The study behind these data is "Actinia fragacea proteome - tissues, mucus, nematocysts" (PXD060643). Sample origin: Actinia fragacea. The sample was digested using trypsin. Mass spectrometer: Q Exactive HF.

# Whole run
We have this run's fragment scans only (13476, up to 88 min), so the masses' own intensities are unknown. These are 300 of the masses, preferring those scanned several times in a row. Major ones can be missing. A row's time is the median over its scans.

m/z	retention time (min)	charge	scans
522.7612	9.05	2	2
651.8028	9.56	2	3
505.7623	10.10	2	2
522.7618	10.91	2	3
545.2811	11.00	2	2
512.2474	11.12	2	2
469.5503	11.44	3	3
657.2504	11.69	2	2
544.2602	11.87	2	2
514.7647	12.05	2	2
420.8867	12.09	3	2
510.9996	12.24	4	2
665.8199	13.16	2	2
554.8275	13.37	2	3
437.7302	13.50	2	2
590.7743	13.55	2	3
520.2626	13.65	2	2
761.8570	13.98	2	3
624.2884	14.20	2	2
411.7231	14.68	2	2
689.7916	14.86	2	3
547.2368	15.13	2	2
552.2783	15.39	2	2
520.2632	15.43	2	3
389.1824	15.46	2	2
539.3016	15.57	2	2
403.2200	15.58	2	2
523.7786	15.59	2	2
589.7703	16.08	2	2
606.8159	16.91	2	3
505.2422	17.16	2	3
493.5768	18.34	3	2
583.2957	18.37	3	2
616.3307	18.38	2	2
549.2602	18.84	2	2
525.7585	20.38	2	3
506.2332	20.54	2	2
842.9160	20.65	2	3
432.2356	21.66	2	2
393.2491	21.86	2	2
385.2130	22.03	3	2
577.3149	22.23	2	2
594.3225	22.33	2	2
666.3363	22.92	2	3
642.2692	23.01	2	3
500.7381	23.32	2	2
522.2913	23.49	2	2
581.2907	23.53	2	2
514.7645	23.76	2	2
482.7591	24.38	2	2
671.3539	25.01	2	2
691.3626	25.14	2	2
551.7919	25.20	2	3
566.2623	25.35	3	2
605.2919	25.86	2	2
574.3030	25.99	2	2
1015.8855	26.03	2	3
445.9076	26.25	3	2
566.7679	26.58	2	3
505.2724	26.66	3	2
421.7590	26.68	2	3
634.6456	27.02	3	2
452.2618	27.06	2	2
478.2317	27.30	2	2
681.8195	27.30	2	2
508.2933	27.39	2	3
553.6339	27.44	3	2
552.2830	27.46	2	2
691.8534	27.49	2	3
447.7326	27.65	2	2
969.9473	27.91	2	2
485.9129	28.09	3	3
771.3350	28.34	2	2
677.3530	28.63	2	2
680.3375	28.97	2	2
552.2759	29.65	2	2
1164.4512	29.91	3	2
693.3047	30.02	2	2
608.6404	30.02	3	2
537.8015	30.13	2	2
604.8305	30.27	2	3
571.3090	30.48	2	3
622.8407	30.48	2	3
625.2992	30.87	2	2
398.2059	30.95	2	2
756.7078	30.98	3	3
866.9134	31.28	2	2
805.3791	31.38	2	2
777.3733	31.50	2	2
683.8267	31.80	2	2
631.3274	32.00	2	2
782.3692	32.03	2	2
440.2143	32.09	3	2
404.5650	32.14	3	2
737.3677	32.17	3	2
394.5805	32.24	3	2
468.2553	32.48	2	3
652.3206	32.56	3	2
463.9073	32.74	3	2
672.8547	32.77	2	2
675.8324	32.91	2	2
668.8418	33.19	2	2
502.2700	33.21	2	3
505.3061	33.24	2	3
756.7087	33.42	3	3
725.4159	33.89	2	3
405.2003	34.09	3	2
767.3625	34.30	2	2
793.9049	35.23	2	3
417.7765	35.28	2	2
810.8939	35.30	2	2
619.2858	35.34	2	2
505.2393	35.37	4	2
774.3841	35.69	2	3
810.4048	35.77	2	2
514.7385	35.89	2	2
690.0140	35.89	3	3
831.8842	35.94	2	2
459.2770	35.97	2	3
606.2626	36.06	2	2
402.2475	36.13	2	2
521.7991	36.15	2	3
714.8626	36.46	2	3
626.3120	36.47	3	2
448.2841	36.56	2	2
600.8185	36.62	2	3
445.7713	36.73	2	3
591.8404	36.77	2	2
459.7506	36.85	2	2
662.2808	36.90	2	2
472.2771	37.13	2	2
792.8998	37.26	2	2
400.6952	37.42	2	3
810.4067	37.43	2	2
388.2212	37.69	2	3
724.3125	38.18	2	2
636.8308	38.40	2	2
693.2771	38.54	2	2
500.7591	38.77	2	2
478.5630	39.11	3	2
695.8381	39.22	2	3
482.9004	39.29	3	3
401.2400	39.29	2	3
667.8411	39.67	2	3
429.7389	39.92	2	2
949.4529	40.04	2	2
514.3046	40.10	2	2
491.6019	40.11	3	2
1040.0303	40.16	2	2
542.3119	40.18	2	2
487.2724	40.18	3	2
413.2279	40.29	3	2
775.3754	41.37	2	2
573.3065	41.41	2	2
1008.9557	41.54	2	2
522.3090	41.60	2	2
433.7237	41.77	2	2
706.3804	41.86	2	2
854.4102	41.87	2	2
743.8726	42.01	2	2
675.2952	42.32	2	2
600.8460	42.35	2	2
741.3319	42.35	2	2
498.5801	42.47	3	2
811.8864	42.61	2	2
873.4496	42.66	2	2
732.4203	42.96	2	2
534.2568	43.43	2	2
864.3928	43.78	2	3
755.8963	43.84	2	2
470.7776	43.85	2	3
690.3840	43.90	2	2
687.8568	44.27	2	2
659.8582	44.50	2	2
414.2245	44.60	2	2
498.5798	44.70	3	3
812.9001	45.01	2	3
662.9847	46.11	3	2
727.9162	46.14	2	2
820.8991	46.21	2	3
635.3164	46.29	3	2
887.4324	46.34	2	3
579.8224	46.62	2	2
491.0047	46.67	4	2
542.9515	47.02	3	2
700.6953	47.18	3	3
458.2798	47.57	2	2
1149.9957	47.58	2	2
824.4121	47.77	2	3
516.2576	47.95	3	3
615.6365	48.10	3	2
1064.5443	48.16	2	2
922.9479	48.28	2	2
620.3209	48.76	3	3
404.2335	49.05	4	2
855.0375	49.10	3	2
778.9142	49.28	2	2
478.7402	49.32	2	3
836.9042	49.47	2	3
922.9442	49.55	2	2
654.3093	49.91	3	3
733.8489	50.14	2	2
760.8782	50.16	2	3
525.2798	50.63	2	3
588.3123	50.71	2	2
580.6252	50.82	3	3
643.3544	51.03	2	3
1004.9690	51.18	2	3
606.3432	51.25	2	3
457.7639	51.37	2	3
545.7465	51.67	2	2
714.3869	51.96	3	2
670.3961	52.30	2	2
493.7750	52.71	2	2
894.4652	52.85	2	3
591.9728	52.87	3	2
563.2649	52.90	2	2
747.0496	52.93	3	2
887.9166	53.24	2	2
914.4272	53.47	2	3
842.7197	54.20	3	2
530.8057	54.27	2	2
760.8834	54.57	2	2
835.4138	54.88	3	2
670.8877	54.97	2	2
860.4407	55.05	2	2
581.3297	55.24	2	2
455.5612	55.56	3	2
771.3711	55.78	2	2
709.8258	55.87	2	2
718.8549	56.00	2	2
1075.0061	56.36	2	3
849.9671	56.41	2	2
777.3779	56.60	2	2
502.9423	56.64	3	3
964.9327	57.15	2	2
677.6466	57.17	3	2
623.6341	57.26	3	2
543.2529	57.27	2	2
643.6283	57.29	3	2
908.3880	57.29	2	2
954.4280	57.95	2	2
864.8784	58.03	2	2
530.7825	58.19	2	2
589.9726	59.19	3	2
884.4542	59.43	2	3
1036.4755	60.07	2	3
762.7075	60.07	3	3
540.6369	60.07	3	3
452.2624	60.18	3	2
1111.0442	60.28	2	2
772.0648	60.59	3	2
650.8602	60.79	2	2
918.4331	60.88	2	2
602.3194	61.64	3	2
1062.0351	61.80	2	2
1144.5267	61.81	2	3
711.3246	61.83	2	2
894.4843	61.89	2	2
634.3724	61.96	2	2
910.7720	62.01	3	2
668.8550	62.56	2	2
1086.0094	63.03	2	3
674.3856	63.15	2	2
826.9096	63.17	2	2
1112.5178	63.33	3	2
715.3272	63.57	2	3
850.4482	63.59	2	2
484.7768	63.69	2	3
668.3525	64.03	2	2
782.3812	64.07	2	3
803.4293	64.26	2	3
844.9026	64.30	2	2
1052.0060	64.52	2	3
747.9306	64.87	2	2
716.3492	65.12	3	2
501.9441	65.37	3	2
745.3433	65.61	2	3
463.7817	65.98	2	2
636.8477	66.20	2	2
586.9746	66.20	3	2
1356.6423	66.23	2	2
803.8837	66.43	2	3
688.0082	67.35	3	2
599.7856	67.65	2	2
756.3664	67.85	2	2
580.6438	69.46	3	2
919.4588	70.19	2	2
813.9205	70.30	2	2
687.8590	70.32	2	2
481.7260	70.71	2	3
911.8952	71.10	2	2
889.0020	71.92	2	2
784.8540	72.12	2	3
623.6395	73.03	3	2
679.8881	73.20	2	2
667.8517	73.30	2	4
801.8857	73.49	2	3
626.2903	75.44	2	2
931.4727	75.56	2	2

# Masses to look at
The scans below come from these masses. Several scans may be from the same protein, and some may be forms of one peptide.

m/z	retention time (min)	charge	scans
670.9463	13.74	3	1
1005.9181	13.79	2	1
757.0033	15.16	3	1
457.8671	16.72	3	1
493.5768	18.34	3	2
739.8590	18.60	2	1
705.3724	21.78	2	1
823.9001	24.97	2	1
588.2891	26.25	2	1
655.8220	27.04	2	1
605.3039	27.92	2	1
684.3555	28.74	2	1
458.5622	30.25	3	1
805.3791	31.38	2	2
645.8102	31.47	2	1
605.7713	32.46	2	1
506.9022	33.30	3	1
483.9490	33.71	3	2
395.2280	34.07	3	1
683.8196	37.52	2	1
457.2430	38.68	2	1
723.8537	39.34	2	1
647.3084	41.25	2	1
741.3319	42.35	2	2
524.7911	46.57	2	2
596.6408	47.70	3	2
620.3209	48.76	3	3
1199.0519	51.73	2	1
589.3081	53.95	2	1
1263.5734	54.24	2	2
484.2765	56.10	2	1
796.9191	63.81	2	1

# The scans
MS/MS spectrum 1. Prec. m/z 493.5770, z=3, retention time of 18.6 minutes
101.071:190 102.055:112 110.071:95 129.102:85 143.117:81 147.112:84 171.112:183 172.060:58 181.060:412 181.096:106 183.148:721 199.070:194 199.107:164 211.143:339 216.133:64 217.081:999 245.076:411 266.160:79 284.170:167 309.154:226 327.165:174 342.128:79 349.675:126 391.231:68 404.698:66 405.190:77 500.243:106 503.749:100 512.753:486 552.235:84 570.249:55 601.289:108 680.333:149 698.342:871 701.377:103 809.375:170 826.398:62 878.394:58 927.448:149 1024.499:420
Annotation: 147.11 y1 +K | 284.17 y2 +H | 500.24 y4 +SE | 601.29 y5 +T | 698.34 y6 +P | 349.68 y6 2+ | 826.40 y7 +Q | 927.45 y8 +T | 1024.50 y9 +P | 512.75 y9 2+ | 245.08 b2 +DE | 342.13 b3 +P | 129.10 y1-H2O | 266.16 y2-H2O | 680.33 y6-H2O | 809.38 y7-NH3 | 404.70 y7-H2O 2+ | 405.19 y7-NH3 2+ | 503.75 y9-H2O 2+ | 217.08 a2 | 171.11 PT-CO internal | 181.10 PT-H2O internal | 183.15 PL-CO internal | 199.11 PT internal | 211.14 PL internal | 309.15 PTQ-H2O internal | 327.17 PTQ internal | 552.24 PTSEH internal | 101.07 immonium Q | 102.06 immonium E | 110.07 immonium H
Top hit: DEPLPTQPTSEHK, high
Protein: 40S ribosomal protein S3 (LOC116301252, A0A6P8IHX1, Actinia tenebrosa)

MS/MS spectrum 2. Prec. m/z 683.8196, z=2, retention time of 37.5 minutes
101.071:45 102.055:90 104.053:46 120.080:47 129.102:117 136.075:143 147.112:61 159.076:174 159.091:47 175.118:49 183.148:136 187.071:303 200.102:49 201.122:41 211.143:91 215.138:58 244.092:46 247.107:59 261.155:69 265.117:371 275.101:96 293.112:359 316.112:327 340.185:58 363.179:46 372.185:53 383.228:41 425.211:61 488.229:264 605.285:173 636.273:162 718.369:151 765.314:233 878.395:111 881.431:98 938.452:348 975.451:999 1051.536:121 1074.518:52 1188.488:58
Annotation: 175.12 y1 +R | 363.18 y3 +GM | 636.27 y6 +SGE | 765.31 y7 +E | 878.40 y8 +L | 975.45 y9 +P | 488.23 y9 2+ | 1074.52 y10 +V | 293.11 b2 +EY | 275.10 b2-H2O | 102.06 a1 | 265.12 a2 | 159.08 GE-CO internal | 183.15 PL-CO internal | 187.07 GE internal | 211.14 PL internal | 244.09 GEG internal | 340.19 PLE internal | 104.05 immonium M | 136.08 immonium Y
Top hit: EYVPLESGEGMR, high
Protein: Electron transfer flavoprotein-ubiquinone oxidoreductase (LOC116286884, A0A6P8H0X8, Actinia tenebrosa)

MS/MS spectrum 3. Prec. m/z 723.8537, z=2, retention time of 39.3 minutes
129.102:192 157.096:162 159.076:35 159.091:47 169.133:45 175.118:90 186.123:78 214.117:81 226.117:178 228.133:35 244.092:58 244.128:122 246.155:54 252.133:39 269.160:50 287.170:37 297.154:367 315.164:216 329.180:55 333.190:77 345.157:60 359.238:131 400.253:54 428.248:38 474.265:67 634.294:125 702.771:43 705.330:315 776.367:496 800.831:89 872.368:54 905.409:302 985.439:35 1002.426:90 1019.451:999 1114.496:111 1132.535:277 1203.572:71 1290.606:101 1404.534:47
Annotation: 175.12 y1 +R | 246.16 y2 +A | 359.24 y3 +I | 474.27 y4 +D | 634.29 y5 +C[Carbamidomethyl] | 705.33 y6 +A | 776.37 y7 +A | 905.41 y8 +E | 1019.45 y9 +N | 1132.54 y10 +I | 1203.57 y11 +A | 1290.61 y12 +S | 157.10 b2 +GV | 244.13 b3 +S | 315.16 b4 +A | 428.25 b5 +I | 1002.43 y9-NH3 | 226.12 b3-H2O | 297.15 b4-H2O | 129.10 a2 | 287.17 a4 | 400.25 a5 | 159.08 SA internal | 228.13 IN internal | 244.09 NE internal
Top hit: GVSAINEAAC[Carbamidomethyl]DIAR, high
Protein: Betaine--homocysteine S-methyltransferase 1-like (LOC116294619, A0A6P8HSE7, Actinia tenebrosa)

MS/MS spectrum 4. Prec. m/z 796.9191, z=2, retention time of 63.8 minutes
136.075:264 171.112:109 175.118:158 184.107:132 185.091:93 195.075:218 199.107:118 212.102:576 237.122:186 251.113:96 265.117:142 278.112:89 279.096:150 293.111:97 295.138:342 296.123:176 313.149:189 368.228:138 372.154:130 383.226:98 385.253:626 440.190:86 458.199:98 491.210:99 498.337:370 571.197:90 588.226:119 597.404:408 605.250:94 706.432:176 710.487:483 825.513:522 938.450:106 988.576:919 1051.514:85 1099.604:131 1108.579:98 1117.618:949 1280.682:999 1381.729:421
Annotation: 175.12 y1 +R | 385.25 y3 +PI | 498.34 y4 +L | 597.40 y5 +V | 710.49 y6 +I | 825.51 y7 +D | 988.58 y8 +Y | 1117.62 y9 +E | 1280.68 y10 +Y | 1381.73 y11 +T | 212.10 b2 +NP | 313.15 b3 +T | 605.25 b5 +YE | 368.23 y3-NH3 | 1099.60 y9-H2O | 195.08 b2-NH3 | 295.14 b3-H2O | 296.12 b3-NH3 | 458.20 b4-H2O | 588.23 b5-NH3 | 184.11 a2 | 171.11 PT-CO internal | 199.11 PT internal | 237.12 TY-CO internal | 265.12 TY internal | 279.10 YD internal | 293.11 YE internal | 491.21 PTYE internal | 571.20 YEYD internal | 136.08 immonium Y
Top hit: NPTYEYDIVLPIR, high
Protein: Uncharacterized protein LOC116297518 (LOC116297518, A0A6P8I943, Actinia tenebrosa)

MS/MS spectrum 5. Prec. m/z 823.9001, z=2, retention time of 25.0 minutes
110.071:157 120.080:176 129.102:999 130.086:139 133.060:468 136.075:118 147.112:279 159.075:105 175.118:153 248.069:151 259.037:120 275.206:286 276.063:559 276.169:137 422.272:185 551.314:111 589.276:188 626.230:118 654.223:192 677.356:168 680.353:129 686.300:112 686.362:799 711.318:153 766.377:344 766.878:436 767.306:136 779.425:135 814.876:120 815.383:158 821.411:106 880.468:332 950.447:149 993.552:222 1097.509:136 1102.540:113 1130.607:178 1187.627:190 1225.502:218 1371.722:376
Annotation: 147.11 y1 +K | 275.21 y2 +K | 422.27 y3 +F | 551.31 y4 +E | 680.35 y5 +E | 779.43 y6 +V | 880.47 y7 +T | 993.55 y8 +L | 1130.61 y9 +H | 1187.63 y10 +G | 1371.72 y12 +PS | 686.36 y12 2+ | 766.38 y13 2+ +C[Carbamidomethyl] | 276.06 b2 +DC[Carbamidomethyl] | 654.22 b6 | 767.31 b7 +L | 1225.50 b11 | 129.10 y1-H2O | 130.09 y1-NH3 | 677.36 y12-H2O 2+ | 248.07 a2 | 626.23 a6 | 814.88 precursor-H2O 2+ | 815.38 precursor-NH3 2+ | 276.17 FK internal | 110.07 immonium H | 120.08 immonium F | 766.88 y13 2+ isotope
Top hit: DC[Carbamidomethyl]PSGHLTVEEFKK, high
Protein: a variant or close relative of Neurocalcin homolog isoform X1 (LOC116305731, A0A6P8IWQ5, Actinia tenebrosa)

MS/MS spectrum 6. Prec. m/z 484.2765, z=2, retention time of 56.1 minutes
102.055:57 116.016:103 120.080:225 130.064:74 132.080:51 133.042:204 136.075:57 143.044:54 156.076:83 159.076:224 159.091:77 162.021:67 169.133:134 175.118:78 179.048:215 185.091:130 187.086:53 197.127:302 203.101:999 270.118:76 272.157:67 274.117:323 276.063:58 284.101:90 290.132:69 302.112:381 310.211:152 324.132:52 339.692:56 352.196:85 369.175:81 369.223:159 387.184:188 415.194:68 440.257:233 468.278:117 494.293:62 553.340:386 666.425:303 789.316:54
Annotation: 175.12 y1 +R | 369.22 y3 +PP | 440.26 y4 +A | 553.34 y5 +L | 666.43 y6 +L | 302.11 b2 +DW | 415.19 b3 +L | 352.20 y3-NH3 | 284.10 b2-H2O | 274.12 a2 | 159.09 immonium W
Top hit: DWLLAPPR, medium
Protein: Ubiquitin-associated domain-containing protein 2-like (LOC116289954, A0A6P8HJJ7, Actinia tenebrosa), if the peptide is right

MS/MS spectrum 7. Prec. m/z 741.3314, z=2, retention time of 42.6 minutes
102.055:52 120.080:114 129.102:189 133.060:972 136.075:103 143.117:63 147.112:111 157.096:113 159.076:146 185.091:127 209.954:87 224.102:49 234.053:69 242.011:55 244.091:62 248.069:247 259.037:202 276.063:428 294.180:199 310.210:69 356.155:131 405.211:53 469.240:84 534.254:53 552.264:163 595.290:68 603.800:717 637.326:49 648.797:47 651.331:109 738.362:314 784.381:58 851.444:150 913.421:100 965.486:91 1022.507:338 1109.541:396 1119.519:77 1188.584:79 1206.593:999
Annotation: 147.11 y1 +K | 294.18 y2 +F | 552.26 y4 +EE | 651.33 y5 +V | 738.36 y6 +S | 851.44 y7 +L | 965.49 y8 +N | 1022.51 y9 +G | 1109.54 y10 +S | 1206.59 y11 +P | 603.80 y11 2+ | 276.06 b2 +DC[Carbamidomethyl] | 129.10 y1-H2O | 405.21 y3-H2O | 534.25 y4-H2O | 1188.58 y11-H2O | 595.29 y11-NH3 2+ | 248.07 a2 | 157.10 PS-CO internal | 185.09 PS internal | 356.16 PSGN internal | 469.24 PSGNL internal | 102.06 immonium E | 120.08 immonium F
Top hit: DC[Carbamidomethyl]PSGNLSVEEFK, high
Protein: Neurocalcin homolog isoform X1 (LOC116305731, A0A6P8IWQ5, Actinia tenebrosa)

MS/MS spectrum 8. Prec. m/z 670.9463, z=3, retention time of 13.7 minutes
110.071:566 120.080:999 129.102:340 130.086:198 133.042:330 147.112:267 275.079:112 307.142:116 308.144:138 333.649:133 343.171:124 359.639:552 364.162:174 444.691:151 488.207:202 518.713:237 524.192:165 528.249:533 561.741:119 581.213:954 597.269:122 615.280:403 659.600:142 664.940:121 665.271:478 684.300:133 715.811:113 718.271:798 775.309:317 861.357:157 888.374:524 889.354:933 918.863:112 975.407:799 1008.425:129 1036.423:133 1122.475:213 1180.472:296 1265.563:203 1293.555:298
Annotation: 147.11 y1 +K | 307.14 y2 +C[Carbamidomethyl] | 364.16 y3 +G | 524.19 y4 +C[Carbamidomethyl] | 581.21 y5 +G | 718.27 y6 +H | 359.64 y6 2+ | 888.37 y8 +GL | 444.69 y8 2+ | 975.41 y9 +S | 488.21 y9 2+ | 1122.48 y10 +F | 561.74 y10 2+ | 343.17 b3 +RGE | 528.25 b5 +GQ | 615.28 b6 +S | 308.14 b6 2+ | 775.31 b7 +C[Carbamidomethyl] | 889.35 b8 +N | 1036.42 b9 +F | 518.71 b9 2+ | 1180.47 b11 +SG | 1293.56 b12 +L | 715.81 b13 2+ +H | 129.10 y1-H2O | 130.09 y1-NH3 | 918.86 y17-H2O 2+ | 597.27 b6-H2O | 861.36 a8 | 1008.43 a9 | 1265.56 a12 | 664.94 precursor-H2O 3+ | 665.27 precursor-NH3 3+ | 275.08 C[Carbamidomethyl]N internal | 110.07 immonium H | 120.08 immonium F | 133.04 immonium C(cam)
Top hit: RGEGQSC[Carbamidomethyl]NFSGLHGC[Carbamidomethyl]GC[Carbamidomethyl]K, high
Protein: Uncharacterized protein LOC116296194 (LOC116296194, A0A6P8HUF2, Actinia tenebrosa)

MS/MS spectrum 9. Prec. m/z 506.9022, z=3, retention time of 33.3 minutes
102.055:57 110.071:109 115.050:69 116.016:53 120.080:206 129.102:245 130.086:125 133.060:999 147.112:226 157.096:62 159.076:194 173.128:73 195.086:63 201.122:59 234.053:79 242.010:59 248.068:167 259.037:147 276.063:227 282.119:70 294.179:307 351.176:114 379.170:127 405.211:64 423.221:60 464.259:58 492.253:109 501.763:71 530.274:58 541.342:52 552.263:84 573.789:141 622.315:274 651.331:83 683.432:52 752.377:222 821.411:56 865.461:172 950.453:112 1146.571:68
Relative to scan 5, this peptide measures about 128.10 Da lighter. Shared peaks include scan 5's b2 and y1. Moved by the same mass: that scan's y3 to 294.18 (y2 here), y4 to 423.22 (y3 here), y5 to 552.26 (y4 here), y6 to 651.33 (y5 here), y7 to 752.38 (y6 here).
Annotation: 147.11 y1 +K | 294.18 y2 +F | 423.22 y3 +E | 552.26 y4 +E | 651.33 y5 +V | 752.38 y6 +T | 865.46 y7 +L | 501.76 y8 2+ +H | 530.27 y9 2+ +G | 1146.57 y10 +S | 573.79 y10 2+ | 622.32 y11 2+ +P | 276.06 b2 +DC[Carbamidomethyl] | 129.10 y1-H2O | 130.09 y1-NH3 | 405.21 y3-H2O | 248.07 a2 | 173.13 TV-CO internal | 195.09 GH internal | 201.12 TV internal | 282.12 SGH internal | 379.17 PSGH internal | 492.25 PSGHL internal | 102.06 immonium E | 110.07 immonium H | 120.08 immonium F
Top hit: DC[Carbamidomethyl]PSGHLTVEEFK, high
Protein: a variant or close relative of Neurocalcin homolog isoform X1 (LOC116305731, A0A6P8IWQ5, Actinia tenebrosa)

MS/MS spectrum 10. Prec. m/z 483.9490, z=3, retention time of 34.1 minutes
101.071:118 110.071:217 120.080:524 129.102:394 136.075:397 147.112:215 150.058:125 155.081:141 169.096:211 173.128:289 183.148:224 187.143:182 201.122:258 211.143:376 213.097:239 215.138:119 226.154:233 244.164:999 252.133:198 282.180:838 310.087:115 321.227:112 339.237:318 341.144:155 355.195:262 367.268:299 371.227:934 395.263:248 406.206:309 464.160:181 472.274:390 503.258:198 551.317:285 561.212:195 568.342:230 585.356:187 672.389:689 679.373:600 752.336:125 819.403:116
Annotation: 147.11 y1 +K | 244.16 y2 +P | 472.27 y4 +VE | 585.36 y5 +I | 672.39 y6 +S | 226.15 b2 +KP | 339.24 b3 +L | 551.32 b5 +PD | 679.37 b6 +Q | 129.10 y1-H2O | 355.20 y3-H2O | 321.23 b3-H2O | 341.14 PDQ internal | 101.07 immonium Q
Top hit: KPLPDQVSIVEPK, high
Protein: 40S ribosomal protein S3 (LOC116301252, A0A6P8IHX1, Actinia tenebrosa)

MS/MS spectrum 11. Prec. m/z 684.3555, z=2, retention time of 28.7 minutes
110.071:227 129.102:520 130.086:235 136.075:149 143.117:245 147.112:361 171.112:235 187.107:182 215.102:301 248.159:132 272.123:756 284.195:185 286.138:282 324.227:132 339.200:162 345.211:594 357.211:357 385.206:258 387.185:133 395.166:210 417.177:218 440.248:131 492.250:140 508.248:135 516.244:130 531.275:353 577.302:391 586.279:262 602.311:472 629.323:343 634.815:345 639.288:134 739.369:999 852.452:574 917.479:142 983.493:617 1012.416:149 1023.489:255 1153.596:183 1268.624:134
Annotation: 147.11 y1 +K | 248.16 y2 +T | 345.21 y3 +P | 531.28 y5 +GE | 602.31 y6 +A | 739.37 y7 +H | 852.45 y8 +I | 983.49 y9 +M | 492.25 y9 2+ | 1153.60 y11 +GL | 577.30 y11 2+ | 1268.62 y12 +D | 634.82 y12 2+ | 215.10 b2 +VD | 272.12 b3 +G | 385.21 b4 +L | 516.24 b5 +M | 629.32 b6 +I | 1023.49 b10 | 129.10 y1-H2O | 130.09 y1-NH3 | 187.11 a2 | 357.21 a4 | 143.12 GL-CO internal | 171.11 GL internal | 286.14 DGL internal | 395.17 HAGE internal | 417.18 DGLM internal | 110.07 immonium H
Top hit: VDGLMIHAGEPTK, high
Protein: 40S ribosomal protein S3 (LOC116301252, A0A6P8IHX1, Actinia tenebrosa)

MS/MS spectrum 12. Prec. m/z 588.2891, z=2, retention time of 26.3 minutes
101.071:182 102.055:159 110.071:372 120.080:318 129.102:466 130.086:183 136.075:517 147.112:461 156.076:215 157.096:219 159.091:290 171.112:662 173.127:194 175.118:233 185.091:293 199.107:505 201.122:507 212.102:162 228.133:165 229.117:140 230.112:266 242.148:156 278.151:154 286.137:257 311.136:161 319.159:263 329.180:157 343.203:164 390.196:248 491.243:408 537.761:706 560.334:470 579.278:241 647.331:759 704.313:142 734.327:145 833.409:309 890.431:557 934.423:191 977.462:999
Annotation: 147.11 y1 +K | 319.16 y3 +GD | 390.20 y4 +A | 491.24 y5 +T | 647.33 y7 +GV | 833.41 y8 +W | 890.43 y9 +G | 977.46 y10 +S | 537.76 y11 2+ +P | 199.11 b2 +TP | 286.14 b3 +S | 129.10 y1-H2O | 130.09 y1-NH3 | 171.11 a2 | 579.28 precursor-H2O 2+ | 157.10 GV internal | 173.13 VT-CO internal | 185.09 PS internal | 201.12 VT internal | 212.10 TAG-H2O internal | 230.11 TAG internal | 329.18 GVTA internal | 159.09 immonium W
Top hit: TPSGWGVTAGDK, high
Protein: Betaine--homocysteine S-methyltransferase 1-like (LOC116294619, A0A6P8HSE7, Actinia tenebrosa)

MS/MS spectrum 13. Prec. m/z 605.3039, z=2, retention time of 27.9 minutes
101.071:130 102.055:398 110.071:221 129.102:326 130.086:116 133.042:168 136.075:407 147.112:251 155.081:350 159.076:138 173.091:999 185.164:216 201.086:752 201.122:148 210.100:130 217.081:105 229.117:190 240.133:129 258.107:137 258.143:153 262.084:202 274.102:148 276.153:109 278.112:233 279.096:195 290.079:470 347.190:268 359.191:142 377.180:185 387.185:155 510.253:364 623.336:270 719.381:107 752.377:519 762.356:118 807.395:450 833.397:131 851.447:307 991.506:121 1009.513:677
Annotation: 147.11 y1 +K | 276.15 y2 +E | 347.19 y3 +A | 510.25 y4 +Y | 623.34 y5 +L | 752.38 y6 +E | 851.45 y7 +V | 1009.51 y9 +GT | 201.09 b2 +AE | 258.11 b3 +G | 129.10 y1-H2O | 130.09 y1-NH3 | 258.14 y2-H2O | 991.51 y9-H2O | 173.09 a2 | 159.08 GT internal | 201.12 TV internal | 229.12 VE internal | 387.19 EGTV internal | 102.06 immonium E | 136.08 immonium Y
Top hit: AEGTVELYAEK, high
Protein: 40S ribosomal protein S3 (LOC116301252, A0A6P8IHX1, Actinia tenebrosa)

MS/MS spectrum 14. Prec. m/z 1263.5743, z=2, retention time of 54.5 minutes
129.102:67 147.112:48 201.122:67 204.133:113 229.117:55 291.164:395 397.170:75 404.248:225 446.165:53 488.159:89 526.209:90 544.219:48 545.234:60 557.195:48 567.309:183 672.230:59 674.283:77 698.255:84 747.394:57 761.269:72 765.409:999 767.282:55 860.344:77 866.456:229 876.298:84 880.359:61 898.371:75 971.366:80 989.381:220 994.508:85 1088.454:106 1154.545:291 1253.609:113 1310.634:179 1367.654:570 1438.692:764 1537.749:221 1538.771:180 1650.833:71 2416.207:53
Annotation: 147.11 y1 +K | 204.13 y2 +G | 291.16 y3 +S | 404.25 y4 +L | 567.31 y5 +Y | 765.41 y7 +PT | 866.46 y8 +T | 994.51 y9 +Q | 1154.55 y10 +C[Carbamidomethyl] | 1253.61 y11 +V | 1310.63 y12 +G | 1367.65 y13 +G | 1438.69 y14 +A | 1537.75 y15 +V | 1650.83 y16 +L | 229.12 b2 +EV | 544.22 b5 +ADE | 876.30 b8 +GDC[Carbamidomethyl] | 989.38 b9 +L | 1088.45 b10 +V | 129.10 y1-H2O | 747.39 y7-H2O | 397.17 b4-H2O | 526.21 b5-H2O | 698.26 b7-H2O | 971.37 b9-H2O | 201.12 a2 | 446.17 GDC[Carbamidomethyl]L internal
Top hit: EVADEGDC[Carbamidomethyl]LVAGGVC[Carbamidomethyl]QTPTYLSGK, high
Protein: Betaine--homocysteine S-methyltransferase 1-like (LOC116294619, A0A6P8HSE7, Actinia tenebrosa)

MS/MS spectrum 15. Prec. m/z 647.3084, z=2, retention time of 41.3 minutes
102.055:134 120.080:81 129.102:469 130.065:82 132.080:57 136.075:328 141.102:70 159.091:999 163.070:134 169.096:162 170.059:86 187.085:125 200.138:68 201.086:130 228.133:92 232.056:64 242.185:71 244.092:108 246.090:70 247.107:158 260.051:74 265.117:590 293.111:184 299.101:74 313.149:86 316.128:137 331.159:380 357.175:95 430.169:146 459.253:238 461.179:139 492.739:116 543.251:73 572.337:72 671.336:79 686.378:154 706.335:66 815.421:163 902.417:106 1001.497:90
Annotation: 163.07 y2 +SG | 331.16 y4 +PA | 459.25 y5 +K | 572.34 y6 +L | 686.38 y7 +N | 815.42 y8 +E | 1001.50 y9 +W | 293.11 b2 +EY | 313.15 y4-H2O | 492.74 y9-NH3 2+ | 461.18 b3-H2O | 102.06 a1 | 265.12 a2 | 141.10 PA-CO internal | 169.10 PA internal | 200.14 NL-CO internal | 228.13 NL internal | 242.19 LK internal | 244.09 EN internal | 316.13 WE internal | 357.18 ENL internal | 430.17 WEN internal | 543.25 WENL internal | 136.08 immonium Y | 159.09 immonium W
Top hit: EYWENLKPASG, high
Protein: Betaine--homocysteine S-methyltransferase 1-like (LOC116294619, A0A6P8HSE7, Actinia tenebrosa)

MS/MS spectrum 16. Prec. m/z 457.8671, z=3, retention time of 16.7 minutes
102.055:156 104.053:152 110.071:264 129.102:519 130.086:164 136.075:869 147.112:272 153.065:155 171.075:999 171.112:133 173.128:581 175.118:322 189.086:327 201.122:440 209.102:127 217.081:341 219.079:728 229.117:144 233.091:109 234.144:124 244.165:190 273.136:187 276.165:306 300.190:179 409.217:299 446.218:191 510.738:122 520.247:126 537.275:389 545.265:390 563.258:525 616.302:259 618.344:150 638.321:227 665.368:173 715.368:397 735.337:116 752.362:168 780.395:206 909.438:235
Annotation: 175.12 y1 +R | 409.22 y3 +SF | 537.28 y4 +Q | 665.37 y5 +K | 780.40 y6 +D | 909.44 y7 +E | 563.26 y9 2+ +SE | 520.25 y4-NH3 | 446.22 y7-H2O 2+ | 510.74 y8-H2O 2+ | 219.08 a2 | 102.06 immonium E | 104.05 immonium M
Top hit: DMSEEDKQSFR, high
Protein: Transcription factor A, mitochondrial-like (LOC116297038, A0A6P8I010, Actinia tenebrosa)

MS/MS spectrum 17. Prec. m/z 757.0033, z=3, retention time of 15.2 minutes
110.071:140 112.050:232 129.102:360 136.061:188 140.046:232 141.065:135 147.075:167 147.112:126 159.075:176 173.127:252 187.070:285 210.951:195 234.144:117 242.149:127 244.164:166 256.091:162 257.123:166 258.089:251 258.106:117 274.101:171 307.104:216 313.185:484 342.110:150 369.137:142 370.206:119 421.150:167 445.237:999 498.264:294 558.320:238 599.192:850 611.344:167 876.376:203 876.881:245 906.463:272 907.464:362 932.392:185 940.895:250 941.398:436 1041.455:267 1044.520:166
Annotation: 147.11 y1 +K | 234.14 y2 +S | 876.38 y15 2+ | 940.90 y16 2+ +E | 187.07 b2 +GE | 274.10 b3 +S | 129.10 y1-H2O | 256.09 b3-H2O | 159.08 a2 | 876.88 y15 2+ isotope | 941.40 y16 2+ isotope
Top hit: GESIESSEGEKEEQQEQESK as its M+2 isotope, fairly high
Protein: Cilia- and flagella-associated protein 44 (LOC116291641, A0A6P8HPX1, Actinia tenebrosa)

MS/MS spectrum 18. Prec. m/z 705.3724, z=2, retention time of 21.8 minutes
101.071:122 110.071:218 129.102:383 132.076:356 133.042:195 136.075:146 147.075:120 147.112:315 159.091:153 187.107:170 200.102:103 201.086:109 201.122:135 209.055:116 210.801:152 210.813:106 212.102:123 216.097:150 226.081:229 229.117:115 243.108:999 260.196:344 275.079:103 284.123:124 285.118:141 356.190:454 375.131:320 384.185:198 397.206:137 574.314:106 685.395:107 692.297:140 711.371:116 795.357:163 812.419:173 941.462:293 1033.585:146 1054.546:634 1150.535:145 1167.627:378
Annotation: 147.11 y1 +K | 260.20 y2 +L | 574.31 y5 +QAD | 711.37 y6 +H | 812.42 y7 +T | 941.46 y8 +E | 1054.55 y9 +L | 1167.63 y10 +I | 243.11 b2 +NQ | 356.19 b3 +I | 1150.54 b10 | 129.10 y1-H2O | 226.08 b2-NH3 | 200.10 QA internal | 201.12 DL-CO internal | 229.12 DL internal | 101.07 immonium Q | 110.07 immonium H
Top hit: NQILETHQADLK, high
Protein: Structural maintenance of chromosomes protein (LOC116301962, A0A6P8IKN2, Actinia tenebrosa)

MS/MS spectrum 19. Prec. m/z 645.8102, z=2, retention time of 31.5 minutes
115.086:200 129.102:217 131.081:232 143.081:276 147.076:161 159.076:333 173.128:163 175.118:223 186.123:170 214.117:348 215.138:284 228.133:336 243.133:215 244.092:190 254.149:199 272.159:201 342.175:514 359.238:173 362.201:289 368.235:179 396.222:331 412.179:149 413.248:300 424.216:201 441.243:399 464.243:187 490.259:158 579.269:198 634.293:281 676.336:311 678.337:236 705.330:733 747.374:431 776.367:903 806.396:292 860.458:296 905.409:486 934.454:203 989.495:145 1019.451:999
Relative to scan 3, the neutral mass is about 156.09 Da lighter. Recurring here: scan 3's y1, y3, y5, y6, y7, y8 and y9. Moved by the same mass: that scan's b4 to 159.08 (b2 here), b5 to 272.16 (b3 here).
Annotation: 175.12 y1 +R | 359.24 y3 +IA | 634.29 y5 +C[Carbamidomethyl]D | 705.33 y6 +A | 776.37 y7 +A | 905.41 y8 +E | 1019.45 y9 +N | 159.08 b2 +SA | 272.16 b3 +I | 254.15 b3-H2O | 131.08 a2
Top hit: SAINEAAC[Carbamidomethyl]DIAR, high
Protein: Betaine--homocysteine S-methyltransferase 1-like (LOC116294619, A0A6P8HSE7, Actinia tenebrosa)

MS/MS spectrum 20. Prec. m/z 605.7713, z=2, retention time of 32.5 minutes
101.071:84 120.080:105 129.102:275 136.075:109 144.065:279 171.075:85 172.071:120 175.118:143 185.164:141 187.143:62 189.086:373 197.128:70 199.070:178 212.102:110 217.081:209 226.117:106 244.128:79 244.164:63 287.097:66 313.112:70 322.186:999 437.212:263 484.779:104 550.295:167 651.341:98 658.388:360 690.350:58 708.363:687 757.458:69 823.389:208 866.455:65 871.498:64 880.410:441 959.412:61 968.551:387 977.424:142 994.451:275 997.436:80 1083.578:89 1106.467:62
Annotation: 175.12 y1 +R | 322.19 y2 +F | 437.21 y3 +D | 550.30 y4 +I | 651.34 y5 +T | 708.36 y6 +G | 823.39 y7 +D | 880.41 y8 +G | 994.45 y9 +N | 217.08 b2 +DT | 690.35 y6-H2O | 977.42 y9-NH3 | 199.07 b2-H2O | 313.11 b3-H2O | 189.09 a2 | 172.07 NG internal | 287.10 NGD internal | 120.08 immonium F
Top hit: DTNGDGTIDFR, high
Protein: Neurocalcin homolog isoform X1 (LOC116305731, A0A6P8IWQ5, Actinia tenebrosa)

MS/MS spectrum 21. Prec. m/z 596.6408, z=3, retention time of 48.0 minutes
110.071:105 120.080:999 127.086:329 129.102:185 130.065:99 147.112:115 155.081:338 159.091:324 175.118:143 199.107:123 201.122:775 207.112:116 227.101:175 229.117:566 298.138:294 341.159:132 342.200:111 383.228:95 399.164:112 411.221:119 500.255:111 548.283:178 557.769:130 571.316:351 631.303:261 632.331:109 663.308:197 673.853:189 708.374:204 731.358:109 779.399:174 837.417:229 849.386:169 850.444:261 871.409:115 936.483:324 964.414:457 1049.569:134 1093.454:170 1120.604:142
Annotation: 175.12 y1 +R | 571.32 y5 | 708.37 y6 +H | 837.42 y7 +E | 936.48 y8 +V | 1049.57 y9 +I | 1120.60 y10 +A | 673.85 y12 2+ +PE | 155.08 b2 +GP | 341.16 b3 +W | 127.09 a2 | 298.14 PEA internal | 342.20 IVE internal | 411.22 PEAI internal | 110.07 immonium H | 159.09 immonium W
Top hit: GPWTPEAIVEHPEAVR, high
Protein: Betaine--homocysteine S-methyltransferase 1-like (LOC116294619, A0A6P8HSE7, Actinia tenebrosa)

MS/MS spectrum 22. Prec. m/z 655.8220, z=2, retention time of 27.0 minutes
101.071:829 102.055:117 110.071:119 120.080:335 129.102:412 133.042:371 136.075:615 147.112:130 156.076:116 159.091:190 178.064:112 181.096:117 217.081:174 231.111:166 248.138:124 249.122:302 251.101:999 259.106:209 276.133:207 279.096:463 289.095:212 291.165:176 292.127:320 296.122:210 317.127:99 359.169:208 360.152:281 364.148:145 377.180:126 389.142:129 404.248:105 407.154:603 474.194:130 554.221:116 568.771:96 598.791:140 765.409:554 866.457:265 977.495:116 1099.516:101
Against scan 14, this peptide measures about 1215.50 Da lighter. Shared peaks include that scan's y1, y3, y4, y7 and y8.
Annotation: 147.11 y1 +K | 291.17 y3 +SG | 404.25 y4 +L | 765.41 y7 +PTY | 866.46 y8 +T | 317.13 b3 +GVC[Carbamidomethyl] | 977.50 y9-NH3 | 568.77 y10-H2O 2+ | 129.10 a2 | 101.07 immonium Q | 133.04 immonium C(cam) | 136.08 immonium Y
Top hit: GVC[Carbamidomethyl]QTPTYLSGK, high
Protein: Betaine--homocysteine S-methyltransferase 1-like (LOC116294619, A0A6P8HSE7, Actinia tenebrosa)

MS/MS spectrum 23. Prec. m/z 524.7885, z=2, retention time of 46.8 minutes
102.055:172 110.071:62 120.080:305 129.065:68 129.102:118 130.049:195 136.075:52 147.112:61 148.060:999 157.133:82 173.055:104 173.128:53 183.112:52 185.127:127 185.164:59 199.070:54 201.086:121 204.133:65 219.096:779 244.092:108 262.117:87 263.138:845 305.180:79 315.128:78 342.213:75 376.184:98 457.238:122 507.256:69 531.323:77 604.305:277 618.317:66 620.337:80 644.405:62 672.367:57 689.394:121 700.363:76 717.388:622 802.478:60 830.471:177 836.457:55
Annotation: 148.06 y1 +E | 219.10 y2 +A | 342.21 b3 +KNV | 457.24 b4 +D | 604.31 b5 +F | 717.39 b6 +L | 830.47 b7 +I | 130.05 y1-H2O | 201.09 y2-H2O | 700.36 b6-NH3 | 689.39 a6 | 802.48 a7 | 157.13 IA-CO internal | 185.13 IA internal | 376.18 DFL internal | 102.06 immonium E | 120.08 immonium F
Top hit: KNVDFLIAE, high
Protein: Betaine--homocysteine S-methyltransferase 1-like (LOC116294619, A0A6P8HSE7, Actinia tenebrosa)

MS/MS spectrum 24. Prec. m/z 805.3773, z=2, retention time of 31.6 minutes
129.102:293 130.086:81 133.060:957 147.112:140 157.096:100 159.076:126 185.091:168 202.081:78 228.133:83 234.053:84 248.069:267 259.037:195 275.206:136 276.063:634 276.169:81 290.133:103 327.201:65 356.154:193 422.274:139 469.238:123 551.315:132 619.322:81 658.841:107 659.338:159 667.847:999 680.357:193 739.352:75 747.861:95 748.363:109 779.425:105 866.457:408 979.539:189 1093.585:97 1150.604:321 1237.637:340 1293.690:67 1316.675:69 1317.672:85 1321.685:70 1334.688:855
Relative to scan 7, the neutral mass is about 128.09 Da heavier. The peaks in common include that scan's b2 and y1. Moved by the same mass: scan 7's y2 to 422.27 (y3 here), y4 to 680.36 (y5 here), y5 to 779.43 (y6 here), y6 to 866.46 (y7 here), y7 to 979.54 (y8 here).
Annotation: 147.11 y1 +K | 275.21 y2 +K | 422.27 y3 +F | 551.32 y4 +E | 680.36 y5 +E | 779.43 y6 +V | 866.46 y7 +S | 979.54 y8 +L | 1093.59 y9 +N | 1150.60 y10 +G | 1237.64 y11 +S | 619.32 y11 2+ | 1334.69 y12 +P | 667.85 y12 2+ | 747.86 y13 2+ +C[Carbamidomethyl] | 276.06 b2 +DC[Carbamidomethyl] | 129.10 y1-H2O | 130.09 y1-NH3 | 1316.68 y12-H2O | 1317.67 y12-NH3 | 658.84 y12-H2O 2+ | 659.34 y12-NH3 2+ | 739.35 y13-NH3 2+ | 248.07 a2 | 157.10 PS-CO internal | 185.09 PS internal | 228.13 NL internal | 276.17 FK internal | 356.15 PSGN internal | 469.24 PSGNL internal | 748.36 y13 2+ isotope
Top hit: DC[Carbamidomethyl]PSGNLSVEEFKK, high
Protein: Neurocalcin homolog isoform X1 (LOC116305731, A0A6P8IWQ5, Actinia tenebrosa)

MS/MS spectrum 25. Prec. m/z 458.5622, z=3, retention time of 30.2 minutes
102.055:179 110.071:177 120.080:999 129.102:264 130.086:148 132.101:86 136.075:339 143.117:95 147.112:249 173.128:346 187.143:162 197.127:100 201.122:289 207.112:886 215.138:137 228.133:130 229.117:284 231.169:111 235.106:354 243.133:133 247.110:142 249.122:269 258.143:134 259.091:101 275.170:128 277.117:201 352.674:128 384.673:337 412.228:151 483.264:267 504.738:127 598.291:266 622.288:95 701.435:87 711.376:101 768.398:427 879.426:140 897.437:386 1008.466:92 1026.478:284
Annotation: 147.11 y1 +K | 275.17 y2 +Q | 412.23 y3 +H | 483.26 y4 +A | 598.29 y5 +D | 711.38 y6 +L | 768.40 y7 +G | 897.44 y8 +E | 1026.48 y9 +E | 201.12 b2 +IS | 129.10 y1-H2O | 130.09 y1-NH3 | 258.14 y2-NH3 | 879.43 y8-H2O | 1008.47 y9-H2O | 504.74 y9-H2O 2+ | 173.13 a2 | 207.11 SF-CO internal | 229.12 LD internal | 235.11 SF internal | 249.12 FE-CO internal | 259.09 EE internal | 277.12 FE internal | 102.06 immonium E | 110.07 immonium H | 120.08 immonium F
Top hit: ISFEEGLDAHQK, high
Protein: Transcription factor A, mitochondrial-like (LOC116297038, A0A6P8I010, Actinia tenebrosa)

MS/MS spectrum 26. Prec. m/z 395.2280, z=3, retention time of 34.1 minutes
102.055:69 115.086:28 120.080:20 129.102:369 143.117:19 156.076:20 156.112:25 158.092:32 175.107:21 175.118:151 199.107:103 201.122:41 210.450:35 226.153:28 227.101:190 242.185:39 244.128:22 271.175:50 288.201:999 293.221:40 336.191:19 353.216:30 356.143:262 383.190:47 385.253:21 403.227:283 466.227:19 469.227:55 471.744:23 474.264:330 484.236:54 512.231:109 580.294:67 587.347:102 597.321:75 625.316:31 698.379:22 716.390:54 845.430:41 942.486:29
Annotation: 175.12 y1 +R | 288.20 y2 +L | 403.23 y3 +D | 474.26 y4 +A | 587.35 y5 +L | 716.39 y6 +E | 845.43 y7 +E | 942.49 y8 +P | 471.74 y8 2+ | 242.19 b2 +LK | 597.32 b5 +PEE | 158.09 y1-NH3 | 271.18 y2-NH3 | 698.38 y6-H2O | 580.29 b5-NH3 | 199.11 PE-CO internal | 226.15 KP internal | 227.10 PE internal | 356.14 PEE internal | 469.23 PEEL internal | 484.24 KPEE internal | 102.06 immonium E
Top hit: LKPEELADLR, high
Protein: Neurocalcin homolog isoform X1 (LOC116305731, A0A6P8IWQ5, Actinia tenebrosa)

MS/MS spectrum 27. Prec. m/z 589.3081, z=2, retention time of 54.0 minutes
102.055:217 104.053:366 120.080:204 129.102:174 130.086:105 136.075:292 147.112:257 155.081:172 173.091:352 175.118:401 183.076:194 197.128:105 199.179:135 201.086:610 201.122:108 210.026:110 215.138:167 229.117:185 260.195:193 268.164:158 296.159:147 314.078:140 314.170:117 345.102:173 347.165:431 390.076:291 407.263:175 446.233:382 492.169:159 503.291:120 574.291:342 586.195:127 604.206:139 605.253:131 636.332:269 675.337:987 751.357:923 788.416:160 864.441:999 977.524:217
Annotation: 147.11 y1 +K | 260.20 y2 +L | 407.26 y3 +F | 636.33 y5 +ND | 751.36 y6 +D | 864.44 y7 +L | 977.52 y8 +I | 201.09 b2 +EA | 314.17 b3 +I | 129.10 y1-H2O | 130.09 y1-NH3 | 183.08 b2-H2O | 296.16 b3-H2O | 102.06 a1 | 173.09 a2 | 201.12 LD-CO internal | 229.12 LD internal | 345.10 DND internal | 492.17 DNDF internal | 120.08 immonium F
Top hit: EAILDNDFLK, high
Protein: cGMP-dependent protein kinase (LOC116289897, A0A6P8HC44, Actinia tenebrosa)

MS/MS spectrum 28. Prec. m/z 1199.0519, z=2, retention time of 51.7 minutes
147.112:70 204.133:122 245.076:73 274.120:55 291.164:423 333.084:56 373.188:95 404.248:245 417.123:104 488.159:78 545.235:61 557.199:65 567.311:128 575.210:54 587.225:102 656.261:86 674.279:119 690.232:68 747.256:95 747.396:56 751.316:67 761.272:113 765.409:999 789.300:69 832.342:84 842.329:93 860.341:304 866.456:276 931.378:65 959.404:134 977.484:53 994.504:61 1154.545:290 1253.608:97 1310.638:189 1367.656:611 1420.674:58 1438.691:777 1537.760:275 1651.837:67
Against scan 14, the neutral mass is about 129.04 Da lighter. The peaks in common include that scan's y7, y8, y10, y11, y12, y13, y14 and y15. Moved by the same mass: that scan's b8 to 747.26 (b7 here), b9 to 860.34 (b8 here), b10 to 959.40 (b9 here).
Annotation: 147.11 y1 +K | 204.13 y2 +G | 291.16 y3 +S | 404.25 y4 +L | 567.31 y5 +Y | 765.41 y7 +PT | 866.46 y8 +T | 1154.55 y10 +C[Carbamidomethyl]Q | 1253.61 y11 +V | 1310.64 y12 +G | 1367.66 y13 +G | 1438.69 y14 +A | 1537.76 y15 +V | 587.23 b6 | 747.26 b7 +C[Carbamidomethyl] | 860.34 b8 +L | 959.40 b9 +V | 747.40 y7-H2O | 977.48 y9-NH3 | 1420.67 y14-H2O | 842.33 b8-H2O | 832.34 a8 | 245.08 DE internal | 274.12 C[Carbamidomethyl]L internal | 333.08 GDC[Carbamidomethyl] internal | 373.19 C[Carbamidomethyl]LV internal | 417.12 DEGD internal
Top hit: VADEGDC[Carbamidomethyl]LVAGGVC[Carbamidomethyl]QTPTYLSGK, high
Protein: Betaine--homocysteine S-methyltransferase 1-like (LOC116294619, A0A6P8HSE7, Actinia tenebrosa)

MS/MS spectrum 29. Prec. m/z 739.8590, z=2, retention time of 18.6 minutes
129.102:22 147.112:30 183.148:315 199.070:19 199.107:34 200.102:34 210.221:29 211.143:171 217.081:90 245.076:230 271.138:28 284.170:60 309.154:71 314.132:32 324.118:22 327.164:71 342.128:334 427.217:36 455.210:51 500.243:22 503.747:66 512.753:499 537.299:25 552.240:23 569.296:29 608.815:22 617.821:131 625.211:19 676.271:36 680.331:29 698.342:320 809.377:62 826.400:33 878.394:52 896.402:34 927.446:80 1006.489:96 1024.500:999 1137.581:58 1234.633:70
Same neutral mass as scan 1, at another charge and at about the same time. The peaks in common include that scan's y1, y2, y4, y6, y7, y8, y9 and y9 2+.
Annotation: 147.11 y1 +K | 284.17 y2 +H | 500.24 y4 +SE | 698.34 y6 +PT | 826.40 y7 +Q | 927.45 y8 +T | 1024.50 y9 +P | 512.75 y9 2+ | 1137.58 y10 +L | 569.30 y10 2+ | 1234.63 y11 +P | 617.82 y11 2+ | 245.08 b2 +DE | 342.13 b3 +P | 455.21 b4 +L | 129.10 y1-H2O | 680.33 y6-H2O | 809.38 y7-NH3 | 1006.49 y9-H2O | 503.75 y9-H2O 2+ | 608.82 y11-H2O 2+ | 324.12 b3-H2O | 217.08 a2 | 314.13 a3 | 427.22 a4 | 183.15 PL-CO internal | 199.11 PT internal | 211.14 PL internal | 309.15 PTQ-H2O internal | 327.16 PTQ internal | 537.30 PLPTQ internal | 552.24 PTSEH internal
Top hit: DEPLPTQPTSEHK, high
Protein: 40S ribosomal protein S3 (LOC116301252, A0A6P8IHX1, Actinia tenebrosa)

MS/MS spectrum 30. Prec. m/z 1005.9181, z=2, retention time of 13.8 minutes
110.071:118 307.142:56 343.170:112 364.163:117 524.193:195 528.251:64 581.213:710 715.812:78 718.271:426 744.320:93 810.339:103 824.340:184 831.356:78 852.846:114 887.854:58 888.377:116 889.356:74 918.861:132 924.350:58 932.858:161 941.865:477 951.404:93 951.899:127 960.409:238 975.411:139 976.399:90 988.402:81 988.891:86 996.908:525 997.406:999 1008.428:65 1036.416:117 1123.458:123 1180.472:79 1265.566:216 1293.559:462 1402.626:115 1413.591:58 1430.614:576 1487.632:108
The same neutral mass as scan 8, at another charge and at about the same time. Recurring here: that scan's b13 2+, y2, y3, y4, y5, y6, y8 and y9.
Annotation: 307.14 y2 +C[Carbamidomethyl]K | 364.16 y3 +G | 524.19 y4 +C[Carbamidomethyl] | 581.21 y5 +G | 718.27 y6 +H | 831.36 y7 +L | 888.38 y8 +G | 975.41 y9 +S | 343.17 b3 +RGE | 528.25 b5 +GQ | 889.36 b8 +SC[Carbamidomethyl]N | 1036.42 b9 +F | 1123.46 b10 +S | 1180.47 b11 +G | 1293.56 b12 +L | 1430.61 b13 +H | 715.81 b13 2+ | 1487.63 b14 +G | 744.32 b14 2+ | 824.34 b15 2+ +C[Carbamidomethyl] | 852.85 b16 2+ +G | 932.86 b17 2+ +C[Carbamidomethyl] | 918.86 y17-H2O 2+ | 1413.59 b13-NH3 | 924.35 b17-NH3 2+ | 1008.43 a9 | 1265.57 a12 | 1402.63 a13 | 996.91 precursor-H2O 2+ | 997.41 precursor-NH3 2+ | 110.07 immonium H
Top hit: RGEGQSC[Carbamidomethyl]NFSGLHGC[Carbamidomethyl]GC[Carbamidomethyl]K, high
Protein: Uncharacterized protein LOC116296194 (LOC116296194, A0A6P8HUF2, Actinia tenebrosa)

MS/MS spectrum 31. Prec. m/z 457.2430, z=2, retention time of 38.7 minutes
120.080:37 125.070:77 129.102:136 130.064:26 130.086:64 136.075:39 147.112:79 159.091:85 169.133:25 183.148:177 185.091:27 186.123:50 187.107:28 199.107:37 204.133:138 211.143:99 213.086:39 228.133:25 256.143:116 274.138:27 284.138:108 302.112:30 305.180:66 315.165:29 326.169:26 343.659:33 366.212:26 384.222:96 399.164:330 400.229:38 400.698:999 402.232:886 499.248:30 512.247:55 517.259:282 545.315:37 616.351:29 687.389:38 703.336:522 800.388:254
Annotation: 147.11 y1 +K | 204.13 y2 +G | 305.18 y3 +T | 402.23 y4 +P | 517.26 y5 +D | 703.34 y6 +W | 800.39 y7 +P | 400.70 y7 2+ | 211.14 b2 +LP | 512.25 b4 +WD | 129.10 y1-H2O | 130.09 y1-NH3 | 186.12 y2-H2O | 187.11 y2-NH3 | 384.22 y4-H2O | 499.25 y5-H2O | 343.66 y6-NH3 2+ | 183.15 a2 | 185.09 DP-CO internal | 199.11 PT internal | 213.09 DP internal | 256.14 PW-CO internal | 284.14 PW internal | 302.11 WD internal | 399.16 PWD internal | 159.09 immonium W
Top hit: LPWDPTGK, high
Protein: 40S ribosomal protein S3 (LOC116301252, A0A6P8IHX1, Actinia tenebrosa)

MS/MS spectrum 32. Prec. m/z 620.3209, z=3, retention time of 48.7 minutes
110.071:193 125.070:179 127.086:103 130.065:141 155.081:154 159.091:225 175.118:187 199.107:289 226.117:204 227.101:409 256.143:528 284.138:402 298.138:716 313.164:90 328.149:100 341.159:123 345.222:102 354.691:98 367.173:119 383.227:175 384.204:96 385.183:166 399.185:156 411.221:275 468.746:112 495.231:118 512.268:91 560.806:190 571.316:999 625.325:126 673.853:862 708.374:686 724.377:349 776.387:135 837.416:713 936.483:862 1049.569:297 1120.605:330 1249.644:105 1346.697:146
Relative to scan 21, the neutral mass is about 71.04 Da heavier. Recurring here: scan 21's y1, y5, y6, y7, y8, y9, y10 and y12 2+. Moved by the same mass: that scan's b2 to 226.12 (b3 here).
Annotation: 175.12 y1 +R | 345.22 y3 +AV | 571.32 y5 +PE | 708.37 y6 +H | 354.69 y6 2+ | 837.42 y7 +E | 936.48 y8 +V | 468.75 y8 2+ | 1049.57 y9 +I | 1120.61 y10 +A | 560.81 y10 2+ | 1249.64 y11 +E | 625.33 y11 2+ | 1346.70 y12 +P | 673.85 y12 2+ | 724.38 y13 2+ +T | 226.12 b3 +AGP | 495.23 b5-H2O | 127.09 GP-CO internal | 155.08 GP internal | 199.11 TP internal | 227.10 PE internal | 256.14 PW-CO internal | 284.14 PW internal | 298.14 PEA internal | 328.15 TPE internal | 341.16 GPW internal | 367.17 PWT-H2O internal | 385.18 PWT internal | 399.19 TPEA internal | 411.22 PEAI internal | 110.07 immonium H | 159.09 immonium W
Top hit: AGPWTPEAIVEHPEAVR, high
Protein: Betaine--homocysteine S-methyltransferase 1-like (LOC116294619, A0A6P8HSE7, Actinia tenebrosa)

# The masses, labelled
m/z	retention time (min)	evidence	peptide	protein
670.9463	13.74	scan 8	RGEGQSC[Carbamidomethyl]NFSGLHGC[Carbamidomethyl]GC[Carbamidomethyl]K	Uncharacterized protein LOC116296194 (A0A6P8HUF2)
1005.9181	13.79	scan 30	RGEGQSC[Carbamidomethyl]NFSGLHGC[Carbamidomethyl]GC[Carbamidomethyl]K	Uncharacterized protein LOC116296194 (A0A6P8HUF2)
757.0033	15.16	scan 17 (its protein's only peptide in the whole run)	GESIESSEGEKEEQQEQESK as its M+2 isotope	Cilia- and flagella-associated protein 44 (A0A6P8HPX1) (rests on one peptide)
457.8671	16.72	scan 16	DMSEEDKQSFR	Transcription factor A, mitochondrial-like (A0A6P8I010)
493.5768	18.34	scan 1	DEPLPTQPTSEHK	40S ribosomal protein S3 (A0A6P8IHX1)
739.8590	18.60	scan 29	DEPLPTQPTSEHK	40S ribosomal protein S3 (A0A6P8IHX1)
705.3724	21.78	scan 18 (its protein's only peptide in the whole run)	NQILETHQADLK	Structural maintenance of chromosomes protein (A0A6P8IKN2) (rests on one peptide)
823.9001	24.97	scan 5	DC[Carbamidomethyl]PSGHLTVEEFKK	a variant or close relative of Neurocalcin homolog isoform X1 (A0A6P8IWQ5)
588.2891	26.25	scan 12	TPSGWGVTAGDK	Betaine--homocysteine S-methyltransferase 1-like (A0A6P8HSE7)
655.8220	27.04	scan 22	GVC[Carbamidomethyl]QTPTYLSGK	Betaine--homocysteine S-methyltransferase 1-like (A0A6P8HSE7)
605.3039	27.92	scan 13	AEGTVELYAEK	40S ribosomal protein S3 (A0A6P8IHX1)
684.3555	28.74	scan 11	VDGLMIHAGEPTK	40S ribosomal protein S3 (A0A6P8IHX1)
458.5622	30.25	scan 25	ISFEEGLDAHQK	Transcription factor A, mitochondrial-like (A0A6P8I010)
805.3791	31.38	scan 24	DC[Carbamidomethyl]PSGNLSVEEFKK	Neurocalcin homolog isoform X1 (A0A6P8IWQ5)
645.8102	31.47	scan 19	SAINEAAC[Carbamidomethyl]DIAR	Betaine--homocysteine S-methyltransferase 1-like (A0A6P8HSE7)
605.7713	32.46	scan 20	DTNGDGTIDFR	Neurocalcin homolog isoform X1 (A0A6P8IWQ5)
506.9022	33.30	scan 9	DC[Carbamidomethyl]PSGHLTVEEFK	a variant or close relative of Neurocalcin homolog isoform X1 (A0A6P8IWQ5)
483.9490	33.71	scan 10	KPLPDQVSIVEPK	40S ribosomal protein S3 (A0A6P8IHX1)
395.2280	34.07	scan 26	LKPEELADLR	Neurocalcin homolog isoform X1 (A0A6P8IWQ5)
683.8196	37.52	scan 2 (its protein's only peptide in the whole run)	EYVPLESGEGMR	Electron transfer flavoprotein-ubiquinone oxidoreductase (A0A6P8H0X8) (rests on one peptide)
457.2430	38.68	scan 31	LPWDPTGK	40S ribosomal protein S3 (A0A6P8IHX1)
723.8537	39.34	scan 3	GVSAINEAAC[Carbamidomethyl]DIAR	Betaine--homocysteine S-methyltransferase 1-like (A0A6P8HSE7)
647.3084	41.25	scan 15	EYWENLKPASG	Betaine--homocysteine S-methyltransferase 1-like (A0A6P8HSE7)
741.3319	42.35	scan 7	DC[Carbamidomethyl]PSGNLSVEEFK	Neurocalcin homolog isoform X1 (A0A6P8IWQ5)
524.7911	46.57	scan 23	KNVDFLIAE	Betaine--homocysteine S-methyltransferase 1-like (A0A6P8HSE7)
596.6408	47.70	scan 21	GPWTPEAIVEHPEAVR	Betaine--homocysteine S-methyltransferase 1-like (A0A6P8HSE7)
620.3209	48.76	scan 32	AGPWTPEAIVEHPEAVR	Betaine--homocysteine S-methyltransferase 1-like (A0A6P8HSE7)
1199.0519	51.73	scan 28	VADEGDC[Carbamidomethyl]LVAGGVC[Carbamidomethyl]QTPTYLSGK	Betaine--homocysteine S-methyltransferase 1-like (A0A6P8HSE7)
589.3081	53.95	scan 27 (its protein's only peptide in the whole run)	EAILDNDFLK	cGMP-dependent protein kinase (A0A6P8HC44) (rests on one peptide)
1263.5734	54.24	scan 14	EVADEGDC[Carbamidomethyl]LVAGGVC[Carbamidomethyl]QTPTYLSGK	Betaine--homocysteine S-methyltransferase 1-like (A0A6P8HSE7)
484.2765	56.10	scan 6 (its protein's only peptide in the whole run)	DWLLAPPR (uncertain)	Ubiquitin-associated domain-containing protein 2-like (A0A6P8HJJ7), if the peptide is right (rests on one peptide)
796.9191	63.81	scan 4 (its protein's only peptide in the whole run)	NPTYEYDIVLPIR	Uncharacterized protein LOC116297518 (A0A6P8I943) (rests on one peptide)

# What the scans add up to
- Scans 1, 10, 11, 13, 29 and 31: 5 peptides of 40S ribosomal protein S3 (LOC116301252, A0A6P8IHX1, Actinia tenebrosa). These scans cover residues 80-90, 153-165, 190-197 and 202-227 of its 236 residues.
- Scans 3, 12, 14, 15, 19, 21, 22, 23, 28 and 32: 10 peptides of Betaine--homocysteine S-methyltransferase 1-like (LOC116294619, A0A6P8HSE7, Actinia tenebrosa). These scans cover residues 35-51, 89-126, 145-153, 344-354 and 363-374 of its 404 residues.
- Scans 5, 7, 9, 20, 24 and 26: 6 peptides of Neurocalcin homolog isoform X1 (LOC116305731, A0A6P8IWQ5, Actinia tenebrosa) or of its close relatives.
- Scans 16 and 25: 2 peptides of Transcription factor A, mitochondrial-like (LOC116297038, A0A6P8I010, Actinia tenebrosa). These scans cover residues 104-115 and 179-189 of its 220 residues.